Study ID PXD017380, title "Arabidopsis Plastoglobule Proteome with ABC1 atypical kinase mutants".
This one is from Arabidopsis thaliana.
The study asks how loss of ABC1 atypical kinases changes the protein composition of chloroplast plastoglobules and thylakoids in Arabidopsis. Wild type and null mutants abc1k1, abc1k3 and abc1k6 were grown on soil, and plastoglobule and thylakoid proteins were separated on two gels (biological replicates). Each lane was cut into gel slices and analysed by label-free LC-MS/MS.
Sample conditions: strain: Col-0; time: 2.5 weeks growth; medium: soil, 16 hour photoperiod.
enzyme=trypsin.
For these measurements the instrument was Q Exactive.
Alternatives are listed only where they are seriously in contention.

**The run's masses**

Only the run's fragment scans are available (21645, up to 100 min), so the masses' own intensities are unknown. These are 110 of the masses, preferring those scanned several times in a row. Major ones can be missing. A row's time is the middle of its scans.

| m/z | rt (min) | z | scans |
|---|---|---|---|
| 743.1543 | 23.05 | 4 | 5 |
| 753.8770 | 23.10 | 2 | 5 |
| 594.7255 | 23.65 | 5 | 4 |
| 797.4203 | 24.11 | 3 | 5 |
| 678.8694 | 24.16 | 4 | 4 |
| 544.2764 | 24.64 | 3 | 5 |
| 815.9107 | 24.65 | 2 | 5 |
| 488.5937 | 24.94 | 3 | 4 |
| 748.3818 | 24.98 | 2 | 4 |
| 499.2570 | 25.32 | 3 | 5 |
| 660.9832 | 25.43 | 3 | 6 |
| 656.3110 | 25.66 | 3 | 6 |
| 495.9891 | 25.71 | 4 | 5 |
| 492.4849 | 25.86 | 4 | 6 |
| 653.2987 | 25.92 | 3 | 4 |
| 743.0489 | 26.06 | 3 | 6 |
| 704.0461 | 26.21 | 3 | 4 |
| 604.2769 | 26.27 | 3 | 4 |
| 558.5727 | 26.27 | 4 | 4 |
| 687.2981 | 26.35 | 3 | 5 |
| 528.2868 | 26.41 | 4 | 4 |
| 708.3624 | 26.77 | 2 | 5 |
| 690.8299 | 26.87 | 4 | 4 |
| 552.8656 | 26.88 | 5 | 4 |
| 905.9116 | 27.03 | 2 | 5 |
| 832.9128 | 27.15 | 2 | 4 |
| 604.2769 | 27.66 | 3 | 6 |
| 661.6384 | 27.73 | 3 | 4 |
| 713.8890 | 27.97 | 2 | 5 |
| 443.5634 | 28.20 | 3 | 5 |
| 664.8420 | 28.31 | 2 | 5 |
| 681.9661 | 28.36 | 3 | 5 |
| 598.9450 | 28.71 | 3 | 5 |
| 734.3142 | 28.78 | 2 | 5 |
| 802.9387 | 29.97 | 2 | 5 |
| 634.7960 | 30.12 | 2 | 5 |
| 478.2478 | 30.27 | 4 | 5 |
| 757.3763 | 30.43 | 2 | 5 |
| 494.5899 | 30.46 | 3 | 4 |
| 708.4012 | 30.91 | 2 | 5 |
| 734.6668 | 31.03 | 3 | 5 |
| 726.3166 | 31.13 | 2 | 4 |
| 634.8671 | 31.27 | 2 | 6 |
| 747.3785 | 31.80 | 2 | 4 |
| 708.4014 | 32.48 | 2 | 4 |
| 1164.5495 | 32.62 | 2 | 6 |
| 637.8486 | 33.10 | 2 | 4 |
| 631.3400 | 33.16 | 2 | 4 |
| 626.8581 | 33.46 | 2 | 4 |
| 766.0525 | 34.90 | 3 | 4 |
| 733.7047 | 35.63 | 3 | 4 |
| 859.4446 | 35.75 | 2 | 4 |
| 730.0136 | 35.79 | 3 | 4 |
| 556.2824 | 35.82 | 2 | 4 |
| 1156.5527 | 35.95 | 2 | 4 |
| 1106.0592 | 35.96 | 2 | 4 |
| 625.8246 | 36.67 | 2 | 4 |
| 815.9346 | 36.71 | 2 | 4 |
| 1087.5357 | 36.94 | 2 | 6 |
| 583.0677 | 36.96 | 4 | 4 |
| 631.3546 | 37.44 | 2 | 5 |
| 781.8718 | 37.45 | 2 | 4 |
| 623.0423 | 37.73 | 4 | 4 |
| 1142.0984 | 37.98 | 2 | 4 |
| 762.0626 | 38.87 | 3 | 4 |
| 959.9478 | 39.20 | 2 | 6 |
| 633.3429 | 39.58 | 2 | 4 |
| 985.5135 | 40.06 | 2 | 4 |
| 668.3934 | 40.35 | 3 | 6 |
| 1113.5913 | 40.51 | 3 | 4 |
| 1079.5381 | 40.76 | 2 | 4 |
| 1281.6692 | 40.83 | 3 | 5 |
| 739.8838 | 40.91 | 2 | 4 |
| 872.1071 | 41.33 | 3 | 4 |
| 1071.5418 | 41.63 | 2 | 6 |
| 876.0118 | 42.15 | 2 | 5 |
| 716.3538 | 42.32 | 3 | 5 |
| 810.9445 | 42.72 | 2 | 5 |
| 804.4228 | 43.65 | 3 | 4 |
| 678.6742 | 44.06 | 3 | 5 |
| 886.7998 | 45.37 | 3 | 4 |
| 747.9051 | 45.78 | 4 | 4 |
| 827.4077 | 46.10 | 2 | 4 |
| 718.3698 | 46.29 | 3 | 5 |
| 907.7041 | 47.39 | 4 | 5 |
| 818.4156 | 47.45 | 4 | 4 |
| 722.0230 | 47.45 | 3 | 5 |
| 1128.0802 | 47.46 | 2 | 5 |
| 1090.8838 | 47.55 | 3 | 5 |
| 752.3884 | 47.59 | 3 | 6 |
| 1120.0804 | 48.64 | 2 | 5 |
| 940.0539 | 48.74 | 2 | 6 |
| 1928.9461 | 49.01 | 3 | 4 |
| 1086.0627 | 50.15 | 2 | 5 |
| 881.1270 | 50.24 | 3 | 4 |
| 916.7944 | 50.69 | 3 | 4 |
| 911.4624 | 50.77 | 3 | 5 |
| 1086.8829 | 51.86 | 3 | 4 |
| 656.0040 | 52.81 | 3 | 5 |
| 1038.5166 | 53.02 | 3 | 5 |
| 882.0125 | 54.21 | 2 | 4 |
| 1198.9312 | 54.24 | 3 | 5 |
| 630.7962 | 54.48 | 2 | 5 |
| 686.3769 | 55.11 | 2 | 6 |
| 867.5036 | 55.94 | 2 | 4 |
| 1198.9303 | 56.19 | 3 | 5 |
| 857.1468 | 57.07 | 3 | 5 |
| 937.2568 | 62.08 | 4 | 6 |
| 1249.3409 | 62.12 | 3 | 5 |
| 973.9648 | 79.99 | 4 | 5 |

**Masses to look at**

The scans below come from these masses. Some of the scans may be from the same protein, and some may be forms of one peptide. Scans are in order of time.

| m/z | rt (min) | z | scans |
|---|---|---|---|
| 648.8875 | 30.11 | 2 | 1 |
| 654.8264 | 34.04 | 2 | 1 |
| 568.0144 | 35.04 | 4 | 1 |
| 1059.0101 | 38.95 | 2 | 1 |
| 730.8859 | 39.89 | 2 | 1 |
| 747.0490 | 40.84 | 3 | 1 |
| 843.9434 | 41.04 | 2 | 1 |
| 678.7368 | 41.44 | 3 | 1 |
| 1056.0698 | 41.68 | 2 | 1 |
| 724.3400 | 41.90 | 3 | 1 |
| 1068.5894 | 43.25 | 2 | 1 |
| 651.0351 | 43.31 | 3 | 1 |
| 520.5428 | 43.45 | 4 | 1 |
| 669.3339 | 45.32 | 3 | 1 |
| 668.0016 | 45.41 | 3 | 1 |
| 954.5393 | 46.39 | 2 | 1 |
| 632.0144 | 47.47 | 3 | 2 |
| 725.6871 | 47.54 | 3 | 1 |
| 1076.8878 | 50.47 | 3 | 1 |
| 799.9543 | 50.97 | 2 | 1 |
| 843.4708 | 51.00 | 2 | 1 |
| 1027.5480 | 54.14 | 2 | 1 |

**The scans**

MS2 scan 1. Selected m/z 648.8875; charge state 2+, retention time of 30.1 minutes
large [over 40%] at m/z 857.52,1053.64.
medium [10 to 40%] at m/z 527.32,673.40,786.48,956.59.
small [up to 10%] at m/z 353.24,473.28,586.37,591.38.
Leading candidate: DKPVALSIVQAR
Certainty: 0.99
From: Photosystem I P700 chlorophyll a apoprotein A2 (psaB, P56767)
Matched peaks: y10^2 527.32; y5 586.37; y11^2 591.38; y6 673.40; y7 786.48; y8 857.52; y9 956.59; y10 1053.64

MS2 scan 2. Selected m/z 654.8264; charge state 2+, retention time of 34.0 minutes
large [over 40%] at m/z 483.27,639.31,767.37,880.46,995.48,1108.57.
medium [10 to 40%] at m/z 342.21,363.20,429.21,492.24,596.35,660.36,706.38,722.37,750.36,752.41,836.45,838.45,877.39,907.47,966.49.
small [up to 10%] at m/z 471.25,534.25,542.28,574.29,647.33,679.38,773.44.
Leading candidate: AEIDLQFESTR
Certainty: 0.99
From: Probable zinc metallopeptidase EGY3, chloroplastic (EGY3, Q9LMU1)
Matched peaks: y3 363.20; int. EIDL 471.25; y4 492.24; b5 542.28; y5 639.31; y6 767.37; y7 880.46; y8 995.48; y9 1108.57

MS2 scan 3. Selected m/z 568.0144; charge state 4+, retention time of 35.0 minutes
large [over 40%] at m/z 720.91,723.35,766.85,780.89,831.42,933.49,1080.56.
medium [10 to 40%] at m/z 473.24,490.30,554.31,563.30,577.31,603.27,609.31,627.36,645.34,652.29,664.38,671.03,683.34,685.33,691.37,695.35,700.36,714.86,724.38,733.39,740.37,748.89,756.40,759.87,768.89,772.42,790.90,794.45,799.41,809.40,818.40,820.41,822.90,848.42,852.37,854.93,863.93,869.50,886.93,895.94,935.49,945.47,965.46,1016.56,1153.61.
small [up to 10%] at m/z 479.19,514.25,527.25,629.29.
Leading candidate: FESDETNGTAHFLEHM[Oxidation]IFK
Certainty: 0.99
From: Probable mitochondrial-processing peptidase subunit beta, mitochondrial (MPPbeta, Q42290)
Matched peaks: b4 479.19; y4-CH4SO 490.30; y4 554.31; y9^2 609.31; y5 691.37; y11^2 695.35; y12-H2O^2 714.86; y13-CH4SO^2 748.89; y13^2 780.89; y14-CH4SO^2 799.41; y6 820.41; y14-NH3^2 822.90; y14^2 831.42; y15-CH4SO^2 863.93; y7-CH4SO 869.50; y15-H2O^2 886.93; y15^2 895.94; y7 933.49; y8-CH4SO 1016.56; y8 1080.56

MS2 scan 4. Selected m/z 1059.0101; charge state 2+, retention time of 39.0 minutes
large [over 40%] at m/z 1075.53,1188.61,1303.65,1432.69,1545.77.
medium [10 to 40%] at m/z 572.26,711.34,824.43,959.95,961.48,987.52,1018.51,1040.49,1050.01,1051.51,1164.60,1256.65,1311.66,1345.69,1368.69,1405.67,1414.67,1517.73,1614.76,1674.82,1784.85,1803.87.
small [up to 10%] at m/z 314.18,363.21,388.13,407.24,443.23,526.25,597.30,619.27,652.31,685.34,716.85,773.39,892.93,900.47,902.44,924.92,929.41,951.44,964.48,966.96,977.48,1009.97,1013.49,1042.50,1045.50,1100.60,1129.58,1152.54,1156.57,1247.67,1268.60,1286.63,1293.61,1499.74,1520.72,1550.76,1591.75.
Leading candidate: ALEEEIEDIGGHLNAYTSR
Certainty: 0.90
From: Probable mitochondrial-processing peptidase subunit beta, mitochondrial (MPPbeta, Q42290)
Matched peaks: b5 572.26; y5 597.30; y12^2 652.31; b6 685.34; y6 711.34; y13^2 716.85; y14^2 773.39; y7 824.43; y16^2 902.44; b8 929.41; y8 961.48; y17^2 966.96; y9 1018.51; b9 1042.50; precursor-H2O^2 1050.01; y10 1075.53; y11 1188.61; y12-NH3 1286.63; b12 1293.61; y12 1303.65; y13-H2O 1414.67; y13 1432.69; b14 1520.72; y14 1545.77; b15 1591.75; y15 1674.82; y16 1803.87

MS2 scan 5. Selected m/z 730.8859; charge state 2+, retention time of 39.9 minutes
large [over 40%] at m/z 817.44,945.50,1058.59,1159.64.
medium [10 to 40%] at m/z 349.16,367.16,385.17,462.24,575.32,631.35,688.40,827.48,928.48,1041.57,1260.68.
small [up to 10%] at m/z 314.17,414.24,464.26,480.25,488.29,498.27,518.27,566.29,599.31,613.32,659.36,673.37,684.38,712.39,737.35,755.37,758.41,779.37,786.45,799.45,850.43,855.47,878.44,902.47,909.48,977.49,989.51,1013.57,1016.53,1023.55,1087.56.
Leading candidate: EATTLQELLEASR
Certainty: 0.99
From: Outer membrane OMP85 family protein (F9F8.12, Q9SRL6)
Matched peaks: int. LEA 314.17; b4-H2O 385.17; y5 575.32; y6 688.40; y7 817.44; y8-NH3 928.48; y8 945.50; y9-NH3 1041.57; y9 1058.59; y10 1159.64; y11 1260.68

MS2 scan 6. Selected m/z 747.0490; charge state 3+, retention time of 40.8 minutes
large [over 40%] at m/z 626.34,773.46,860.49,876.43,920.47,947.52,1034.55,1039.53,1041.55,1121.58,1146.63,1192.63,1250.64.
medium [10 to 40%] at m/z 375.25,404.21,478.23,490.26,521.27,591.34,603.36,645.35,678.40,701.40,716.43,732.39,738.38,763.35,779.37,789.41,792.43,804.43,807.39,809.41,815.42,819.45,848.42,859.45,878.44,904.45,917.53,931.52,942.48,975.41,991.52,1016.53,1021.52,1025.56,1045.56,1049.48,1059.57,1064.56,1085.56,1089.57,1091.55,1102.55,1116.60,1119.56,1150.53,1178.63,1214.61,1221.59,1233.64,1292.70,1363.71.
Leading candidate: SNAQTFNILESSSSGLIDTVR
Certainty: 0.99
From: SUN domain-containing protein 1 (SUN1, Q9FF75)
Matched peaks: y4 490.26; y5 603.36; y6 716.43; b7 763.35; y7 773.46; y8 860.49; b8 876.43; y9 947.52; y10-H2O 1016.53; y10 1034.55; y11 1121.58; y12 1250.64; y13 1363.71

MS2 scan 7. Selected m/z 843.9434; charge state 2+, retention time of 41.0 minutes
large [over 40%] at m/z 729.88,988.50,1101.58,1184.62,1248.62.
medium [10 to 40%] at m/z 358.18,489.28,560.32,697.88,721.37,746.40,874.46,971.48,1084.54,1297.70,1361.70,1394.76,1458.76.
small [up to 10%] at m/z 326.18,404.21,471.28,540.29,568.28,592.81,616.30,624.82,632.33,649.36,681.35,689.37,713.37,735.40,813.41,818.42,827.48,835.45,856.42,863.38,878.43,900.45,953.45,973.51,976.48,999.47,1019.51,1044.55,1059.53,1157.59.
Leading candidate: DLPLM[Oxidation]INQWANVTR
Certainty: 0.90
From: Proline--tRNA ligase, chloroplastic/mitochondrial (OVA6, Q9FYR6)
Matched peaks: b3 326.18; int. PLM[Oxidation] 358.18; y4-H2O 471.28; y4 489.28; y5 560.32; b5-H2O 568.28; y10-CH4SO^2 592.81; y10-NH3^2 616.30; y10^2 624.82; y11-CH4SO^2 649.36; y11^2 681.35; y12-CH4SO^2 697.88; int. PLM[Oxidation]INQ 713.37; y12-NH3^2 721.37; y12^2 729.88; y6 746.40; b7 813.41; y7 874.46; y8-NH3 971.48; y8 988.50; y9 1101.58; y10-CH4SO 1184.62; y10 1248.62; y11-CH4SO 1297.70; y11 1361.70; y12-CH4SO 1394.76; y12 1458.76

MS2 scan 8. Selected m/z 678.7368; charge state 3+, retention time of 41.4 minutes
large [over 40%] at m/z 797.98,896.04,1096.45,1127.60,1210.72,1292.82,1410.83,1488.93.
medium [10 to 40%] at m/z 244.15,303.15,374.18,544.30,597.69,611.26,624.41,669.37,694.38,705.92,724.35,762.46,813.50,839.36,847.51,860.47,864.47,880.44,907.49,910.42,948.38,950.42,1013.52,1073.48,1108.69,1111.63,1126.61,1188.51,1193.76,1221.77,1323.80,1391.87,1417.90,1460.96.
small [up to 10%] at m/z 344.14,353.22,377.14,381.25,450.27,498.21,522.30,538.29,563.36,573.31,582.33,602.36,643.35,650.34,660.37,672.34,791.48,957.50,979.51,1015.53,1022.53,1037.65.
Relative to scan 1, this peptide measures about 737.43 Da heavier. Shifted by that mass, divided by the ion's charge: scan 1's y5 to 1323.80 (y12 here), y6 to 1410.83 (y13 here), y10^2 to 896.04 (y17^2 here).
Leading candidate: DKPVALSIVQARLVGLAHF
Certainty: 0.99
From: Photosystem I P700 chlorophyll a apoprotein A2 (psaB, P56767)
Matched peaks: y2 303.15; y3 374.18; y5 544.30; y6 643.35; b7-NH3 694.38; y13^2 705.92; y14^2 762.46; y15^2 797.98; y16^2 847.51; y17^2 896.04; y10 1111.63; y11 1210.72; y12 1323.80; y13 1410.83

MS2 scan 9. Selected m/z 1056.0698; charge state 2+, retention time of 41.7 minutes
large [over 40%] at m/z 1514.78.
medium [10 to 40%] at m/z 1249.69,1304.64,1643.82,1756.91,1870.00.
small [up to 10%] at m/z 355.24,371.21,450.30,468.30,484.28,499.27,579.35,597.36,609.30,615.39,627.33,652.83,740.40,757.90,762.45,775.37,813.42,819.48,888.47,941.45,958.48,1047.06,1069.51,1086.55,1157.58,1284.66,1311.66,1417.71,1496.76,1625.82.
Leading candidate: QILIEPIFAQW[Dioxidation]IQSAHGK
Certainty: 0.90
From: Photosystem I P700 chlorophyll a apoprotein A2 (psaB, P56767)
Matched peaks: y5 499.27; b5-H2O 579.35; b5 597.36; y11^2 652.83; y7 740.40; y13^2 757.90; y14-H2O^2 813.42; y8-NH3 941.45; y8 958.48; precursor-H2O^2 1047.06; y9-NH3 1069.51; y9 1086.55; y10 1157.58; y11 1304.64; y12 1417.71; y13-H2O 1496.76; y13 1514.78; y14-H2O 1625.82; y14 1643.82; y15 1756.91; y16 1870.00

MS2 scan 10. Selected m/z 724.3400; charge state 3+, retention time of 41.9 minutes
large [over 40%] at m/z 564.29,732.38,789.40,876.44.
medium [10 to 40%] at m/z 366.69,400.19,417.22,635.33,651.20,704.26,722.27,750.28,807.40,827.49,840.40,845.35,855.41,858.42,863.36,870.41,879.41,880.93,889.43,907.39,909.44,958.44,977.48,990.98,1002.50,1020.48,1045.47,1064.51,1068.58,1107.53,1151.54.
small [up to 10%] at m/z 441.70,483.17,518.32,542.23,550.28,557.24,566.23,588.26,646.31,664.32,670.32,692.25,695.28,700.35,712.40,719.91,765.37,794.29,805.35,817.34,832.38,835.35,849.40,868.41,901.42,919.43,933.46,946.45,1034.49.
Leading candidate: TSYGFDVLLSSTSGPAFNAGR + an aluminium ion in place of three protons (+23.958 Da) (site open)
Certainty: 0.90
From: Photosystem I P700 chlorophyll a apoprotein A2 (psaB, P56767)
Matched peaks: y7^2 366.69; y4-NH3 400.19; y4 417.22; y5 564.29; y6 635.33; y7 732.38; y8 789.40; b7 794.29; y9-H2O 858.42; y9 876.44; y18-H2O^2 901.42; b8 907.39; y10 977.48; b9 1020.48; y11 1064.51; y12 1151.54

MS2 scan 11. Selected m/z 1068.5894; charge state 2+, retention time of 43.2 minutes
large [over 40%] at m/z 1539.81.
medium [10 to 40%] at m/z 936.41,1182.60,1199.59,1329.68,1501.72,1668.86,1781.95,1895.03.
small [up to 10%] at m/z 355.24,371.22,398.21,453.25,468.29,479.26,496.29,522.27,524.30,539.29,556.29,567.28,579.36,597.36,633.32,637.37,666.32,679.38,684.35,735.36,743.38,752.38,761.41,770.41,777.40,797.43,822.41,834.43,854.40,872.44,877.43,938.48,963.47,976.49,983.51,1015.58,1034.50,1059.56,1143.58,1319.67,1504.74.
Against scan 9, this peptide measures about 25.04 Da heavier. The peaks in common include scan 9's b5. Shifted by that mass, divided by the ion's charge: scan 9's y8 to 983.51, y10 to 1182.60, y11 to 1329.68, y13 to 1539.81, y13^2 to 770.41.
Leading candidate: QILIEPIFAQWIQSAH[Carbamidomethyl]GK
Certainty: 0.60
Close rivals: QILIEPIFAQWIQSAHGK[Carbamidomethyl] (0.10)
Same sequence; the site is what is uncertain.
From: Photosystem I P700 chlorophyll a apoprotein A2 (psaB, P56767), if the peptide is right
Matched peaks for the first candidate: b3 355.24; y5 556.29; b5-H2O 579.36; b5 597.36; y6 684.35; y13-H2O^2 761.41; y13^2 770.41; y7 797.43; y8 983.51; y10 1182.60; y11 1329.68; y13 1539.81; y14 1668.86; y15 1781.95; y16 1895.03

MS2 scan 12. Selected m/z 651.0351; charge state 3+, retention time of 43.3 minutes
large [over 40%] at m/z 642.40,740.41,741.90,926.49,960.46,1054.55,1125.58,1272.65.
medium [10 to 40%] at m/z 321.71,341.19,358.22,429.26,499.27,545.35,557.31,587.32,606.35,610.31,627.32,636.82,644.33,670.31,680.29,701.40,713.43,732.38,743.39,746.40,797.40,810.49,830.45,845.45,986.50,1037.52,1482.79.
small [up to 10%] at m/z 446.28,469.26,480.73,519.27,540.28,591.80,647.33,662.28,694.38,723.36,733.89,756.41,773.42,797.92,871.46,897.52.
Compared with scan 9, this peptide measures about 160.04 Da lighter. The peaks in common include scan 9's y5 and y7. Moved by the same mass: scan 9's y9 to 926.49 (y8 here).
Leading candidate: ILIEPIFAQWIQSAHGK
Certainty: 0.99
From: Photosystem I P700 chlorophyll a apoprotein A2 (psaB, P56767)
Matched peaks: y3 341.19; y5 499.27; y9-NH3^2 519.27; int. PIFAQ 557.31; y6 627.32; y11^2 636.82; y7 740.41; y13^2 741.90; int. PIFAQW 743.39; y8 926.49; y9-NH3 1037.52; y9 1054.55; y10 1125.58; y11 1272.65; y13 1482.79

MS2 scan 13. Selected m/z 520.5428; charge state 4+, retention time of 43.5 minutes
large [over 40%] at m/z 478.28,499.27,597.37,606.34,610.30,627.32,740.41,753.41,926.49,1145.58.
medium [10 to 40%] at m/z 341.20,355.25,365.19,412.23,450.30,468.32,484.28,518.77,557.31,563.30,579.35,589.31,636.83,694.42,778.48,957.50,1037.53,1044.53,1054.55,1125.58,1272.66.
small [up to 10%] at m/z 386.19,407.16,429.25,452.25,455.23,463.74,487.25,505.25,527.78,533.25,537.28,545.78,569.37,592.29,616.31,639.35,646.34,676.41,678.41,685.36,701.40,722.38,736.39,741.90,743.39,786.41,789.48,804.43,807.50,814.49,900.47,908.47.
Against scan 9, the neutral mass is about 31.98 Da lighter. The peaks in common include scan 9's b5, y5 and y7. Moved by the same mass, divided by the ion's charge: that scan's y8 to 926.49, y9 to 1054.55, y10 to 1125.58, y11 to 1272.66, y11^2 to 636.83.
Leading candidate: QILIEPIFAQWIQSAHGK
Certainty: 0.99
From: Photosystem I P700 chlorophyll a apoprotein A2 (psaB, P56767)
Matched peaks: y3 341.20; int. AQW 386.19; y4 412.23; int. PIFA 429.25; y8-NH3^2 455.23; y8^2 463.74; b4 468.32; y5 499.27; y9-H2O^2 518.77; y9^2 527.78; int. FAQW 533.25; int. PIFAQ 557.31; y10^2 563.30; a5 569.37; b5-H2O 579.35; b5 597.37; y6-NH3 610.30; y6 627.32; y11^2 636.83; b6-H2O 676.41; b6 694.42; y7 740.41; y13^2 741.90; int. PIFAQW 743.39; b7-H2O 789.48; b7 807.50; y8-H2O 908.47; y8 926.49; y9-NH3 1037.53; y9 1054.55; y10 1125.58; y11 1272.66

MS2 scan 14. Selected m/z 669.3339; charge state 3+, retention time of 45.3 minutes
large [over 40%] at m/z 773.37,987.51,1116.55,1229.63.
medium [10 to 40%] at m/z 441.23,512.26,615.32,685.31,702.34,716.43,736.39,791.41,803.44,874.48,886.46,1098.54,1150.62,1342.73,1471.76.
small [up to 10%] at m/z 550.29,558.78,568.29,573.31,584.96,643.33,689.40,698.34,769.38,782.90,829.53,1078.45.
Leading candidate: GYWQELIETLAW[Trp->Kynurenin]AHER
Certainty: 0.90
From: Photosystem I P700 chlorophyll a apoprotein A2 (psaB, P56767)
Matched peaks: y3 441.23; y4 512.26; y9^2 558.78; y10^2 615.32; y5-NH3 685.31; y5 702.34; y12^2 736.39; y6 773.37; y13-H2O^2 791.41; y7 886.46; y8 987.51; y9-H2O 1098.54; y9 1116.55; y10 1229.63; y11 1342.73; y12 1471.76

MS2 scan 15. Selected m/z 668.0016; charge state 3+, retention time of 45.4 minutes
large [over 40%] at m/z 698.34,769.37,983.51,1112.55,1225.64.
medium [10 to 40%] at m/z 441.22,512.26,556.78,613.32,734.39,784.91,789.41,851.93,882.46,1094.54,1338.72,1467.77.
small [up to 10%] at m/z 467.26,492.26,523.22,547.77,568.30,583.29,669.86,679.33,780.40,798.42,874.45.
Compared with scan 14, this peptide measures about 4.00 Da lighter. Shared peaks include scan 14's y3 and y4. Moved by the same mass: that scan's y5 to 698.34, y6 to 769.37, y7 to 882.46, y8 to 983.51, y9 to 1112.55.
Leading candidate: GYWQELIETLAWAHER
Certainty: 0.99
From: Photosystem I P700 chlorophyll a apoprotein A2 (psaB, P56767)
Matched peaks: y3 441.22; y8^2 492.26; y4 512.26; y9^2 556.78; y10^2 613.32; y11^2 669.86; y5 698.34; y12^2 734.39; y6 769.37; y13-H2O^2 789.41; y13^2 798.42; y7 882.46; y8 983.51; y9-H2O 1094.54; y9 1112.55; y10 1225.64; y11 1338.72; y12 1467.77

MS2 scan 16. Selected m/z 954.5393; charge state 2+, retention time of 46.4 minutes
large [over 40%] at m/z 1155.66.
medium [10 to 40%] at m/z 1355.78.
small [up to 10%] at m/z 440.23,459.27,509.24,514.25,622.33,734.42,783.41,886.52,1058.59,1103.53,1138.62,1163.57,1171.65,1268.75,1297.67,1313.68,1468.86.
Leading candidate: LYYLSIPPNIFVDVVR
Certainty: 0.90
From: Glucose-6-phosphate 1-dehydrogenase 1, chloroplastic (G6PD1, Q43727)
Matched peaks: b5-H2O 622.33; y6 734.42; y9 1058.59; y10-NH3 1138.62; y10 1155.66; y11 1268.75; y12 1355.78; y13 1468.86

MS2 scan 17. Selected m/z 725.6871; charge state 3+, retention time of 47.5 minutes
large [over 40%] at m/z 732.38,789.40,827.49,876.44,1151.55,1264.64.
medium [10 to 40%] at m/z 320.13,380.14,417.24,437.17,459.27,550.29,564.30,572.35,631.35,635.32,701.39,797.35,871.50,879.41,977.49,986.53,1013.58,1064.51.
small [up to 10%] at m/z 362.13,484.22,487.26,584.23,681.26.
Leading candidate: [Formyl]-TSYGFDVLLSSTSGPAFNAGR
Certainty: 0.50
Close rivals: TS[Formyl]YGFDVLLSSTSGPAFNAGR (0.25); T[Formyl]SYGFDVLLSSTSGPAFNAGR (0.10)
Same sequence; the site is what is uncertain.
From: Photosystem I P700 chlorophyll a apoprotein A2 (psaB, P56767)
Matched peaks for the first candidate: int. GFD 320.13; b3-H2O 362.13; b3 380.14; b4 437.17; y5 564.30; b5 584.23; y6 635.32; b6-H2O 681.26; y7 732.38; y8 789.40; y9 876.44; y10 977.49; y11 1064.51; y12 1151.55; y13 1264.64

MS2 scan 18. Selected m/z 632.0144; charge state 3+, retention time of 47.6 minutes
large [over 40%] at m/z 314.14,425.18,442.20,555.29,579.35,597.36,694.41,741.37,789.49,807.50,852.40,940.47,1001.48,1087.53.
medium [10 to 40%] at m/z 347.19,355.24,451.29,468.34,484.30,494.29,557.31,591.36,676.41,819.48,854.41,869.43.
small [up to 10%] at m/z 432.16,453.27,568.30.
Leading candidate: LRHTVSLFC[Carbamidomethyl]NIQLHR
Certainty: 0.45
From: Uncharacterized protein (At2g13905, A0A1P8AXA3), if the peptide is right
Matched peaks: int. RHTV 494.29; b6 694.41; b7 807.50; y7 940.47; y8 1087.53

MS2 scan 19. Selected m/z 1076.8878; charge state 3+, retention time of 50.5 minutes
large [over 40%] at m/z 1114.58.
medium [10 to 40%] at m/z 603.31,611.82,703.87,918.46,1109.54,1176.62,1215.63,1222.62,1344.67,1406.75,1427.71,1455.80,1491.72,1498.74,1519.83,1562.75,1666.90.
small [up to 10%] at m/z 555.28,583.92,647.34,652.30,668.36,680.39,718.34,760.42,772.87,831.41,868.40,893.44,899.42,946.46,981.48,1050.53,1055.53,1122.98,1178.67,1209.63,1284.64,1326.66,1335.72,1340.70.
Leading candidate: DIM[Oxidation]QNHLLQILALFAM[Oxidation]ETPVSLDAEDIR
Certainty: 0.99
From: Glucose-6-phosphate 1-dehydrogenase 1, chloroplastic (G6PD1, Q43727) (or a close relative)
Matched peaks: b9^2 555.28; y5 603.31; b10^2 611.82; b11^2 668.36; b12^2 703.87; y6 718.34; b13^2 760.42; y14-H2O^2 772.87; y7 831.41; b7 868.40; y8 918.46; b8 981.48; b9 1109.54; y10 1114.58; y11 1215.63; b10 1222.62; y12-H2O 1326.66; b11 1335.72; y12 1344.67; b12 1406.75; y13-CH4SO 1427.71; y13 1491.72; y14-CH4SO 1498.74; b13 1519.83; y14 1562.75; b14 1666.90

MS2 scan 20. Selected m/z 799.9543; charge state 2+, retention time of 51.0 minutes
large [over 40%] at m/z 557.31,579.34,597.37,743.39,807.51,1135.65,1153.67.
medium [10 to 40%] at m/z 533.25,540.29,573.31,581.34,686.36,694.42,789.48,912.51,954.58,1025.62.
Against scan 13, the neutral mass is about 480.25 Da lighter. Shared peaks include scan 13's b5, b6 and b7.
Leading candidate: QILIEPIFAQWIQ
Certainty: 0.99
From: Photosystem I P700 chlorophyll a apoprotein A2 (psaB, P56767)
Matched peaks: int. PIFAQ 557.31; b5 597.37; b6 694.42; b7 807.51; b8 954.58; b9 1025.62; b10-H2O 1135.65; b10 1153.67

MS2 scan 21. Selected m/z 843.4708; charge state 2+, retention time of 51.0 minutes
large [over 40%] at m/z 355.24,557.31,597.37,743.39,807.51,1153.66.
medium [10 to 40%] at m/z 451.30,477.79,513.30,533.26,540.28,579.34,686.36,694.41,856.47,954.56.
Against scan 20, this peptide measures about 87.03 Da heavier. Shared peaks include scan 20's b5, b6, b7, b8 and b10.
Leading candidate: QILIEPIFAQWIQS
Certainty: 0.90
From: Photosystem I P700 chlorophyll a apoprotein A2 (psaB, P56767)
Matched peaks: b3 355.24; b4-NH3 451.30; int. PIFAQ 557.31; b5-H2O 579.34; b5 597.37; b6 694.41; int. PIFAQW 743.39; b7 807.51; b8 954.56; b10 1153.66

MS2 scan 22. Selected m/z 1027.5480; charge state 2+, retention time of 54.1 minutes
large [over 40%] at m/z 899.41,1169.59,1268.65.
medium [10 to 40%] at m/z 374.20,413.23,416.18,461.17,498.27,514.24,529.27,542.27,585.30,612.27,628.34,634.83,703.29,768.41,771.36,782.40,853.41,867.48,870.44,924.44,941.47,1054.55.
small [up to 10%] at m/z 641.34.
Leading candidate: VLDSNVNQALDVLADILQN
Certainty: 0.90
From: Probable mitochondrial-processing peptidase subunit beta, mitochondrial (MPPbeta, Q42290)
Matched peaks: y3 374.20; int. DSNV 416.18; b5 529.27; y5-NH3 585.30; y7-H2O 768.41; b8-NH3 853.41; y8-H2O 867.48; b8 870.44; b9-NH3 924.44; b9 941.47; b10 1054.55; b11 1169.59; b12 1268.65

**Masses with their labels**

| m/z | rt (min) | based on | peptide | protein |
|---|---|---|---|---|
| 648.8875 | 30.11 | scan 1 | DKPVALSIVQAR | psaB |
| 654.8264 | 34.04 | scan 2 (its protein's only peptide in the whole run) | AEIDLQFESTR | EGY3 (rests on one peptide) |
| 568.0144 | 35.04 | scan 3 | FESDETNGTAHFLEHM[Oxidation]IFK | MPPbeta |
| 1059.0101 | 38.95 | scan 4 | ALEEEIEDIGGHLNAYTSR | MPPbeta |
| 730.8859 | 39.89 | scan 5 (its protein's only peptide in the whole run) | EATTLQELLEASR | F9F8.12 (rests on one peptide) |
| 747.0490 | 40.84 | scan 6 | SNAQTFNILESSSSGLIDTVR | SUN1 |
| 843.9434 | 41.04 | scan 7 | DLPLM[Oxidation]INQWANVTR | OVA6 |
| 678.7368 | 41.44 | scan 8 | DKPVALSIVQARLVGLAHF | psaB |
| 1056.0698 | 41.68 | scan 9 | QILIEPIFAQW[Dioxidation]IQSAHGK | psaB |
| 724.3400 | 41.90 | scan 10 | TSYGFDVLLSSTSGPAFNAGR + an aluminium ion in place of three protons (+23.958 Da) (site open) | psaB |
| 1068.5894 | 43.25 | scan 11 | QILIEPIFAQWIQSAH[Carbamidomethyl]GK (uncertain) | psaB, if the peptide is right |
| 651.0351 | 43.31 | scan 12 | ILIEPIFAQWIQSAHGK | psaB |
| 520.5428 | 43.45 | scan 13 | QILIEPIFAQWIQSAHGK | psaB |
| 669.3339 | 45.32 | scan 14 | GYWQELIETLAW[Trp->Kynurenin]AHER | psaB |
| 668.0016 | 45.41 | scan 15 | GYWQELIETLAWAHER | psaB |
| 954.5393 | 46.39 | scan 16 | LYYLSIPPNIFVDVVR | G6PD1 |
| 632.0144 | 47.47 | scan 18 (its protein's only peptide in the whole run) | LRHTVSLFC[Carbamidomethyl]NIQLHR (only a guess) | Uncharacterized protein (A0A1P8AXA3), if the peptide is right (rests on one peptide) |
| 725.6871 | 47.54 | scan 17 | [Formyl]-TSYGFDVLLSSTSGPAFNAGR (site uncertain) | psaB |
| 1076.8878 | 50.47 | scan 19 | DIM[Oxidation]QNHLLQILALFAM[Oxidation]ETPVSLDAEDIR | G6PD1 (or a close relative) |
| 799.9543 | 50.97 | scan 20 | QILIEPIFAQWIQ | psaB |
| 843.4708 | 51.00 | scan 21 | QILIEPIFAQWIQS | psaB |
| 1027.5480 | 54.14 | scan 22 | VLDSNVNQALDVLADILQN | MPPbeta |

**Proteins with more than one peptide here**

- Scans 1, 8, 9, 10, 12, 13, 14, 15, 17, 20 and 21: 8 peptides of Photosystem I P700 chlorophyll a apoprotein A2 (psaB, P56767). These scans cover residues 452-490, 669-684 and 695-713 of its 734 residues. Scan 11 may belong here too.
- Scans 3, 4 and 22: 3 peptides of Probable mitochondrial-processing peptidase subunit beta, mitochondrial (MPPbeta, Q42290). These scans cover residues 131-149, 158-176 and 185-203 of its 531 residues.
- Scans 16 and 19: 2 peptides of Glucose-6-phosphate 1-dehydrogenase 1, chloroplastic (G6PD1, Q43727). These scans cover residues 200-215 and 321-348 of its 576 residues. 1 of the peptides could also come from a close relative.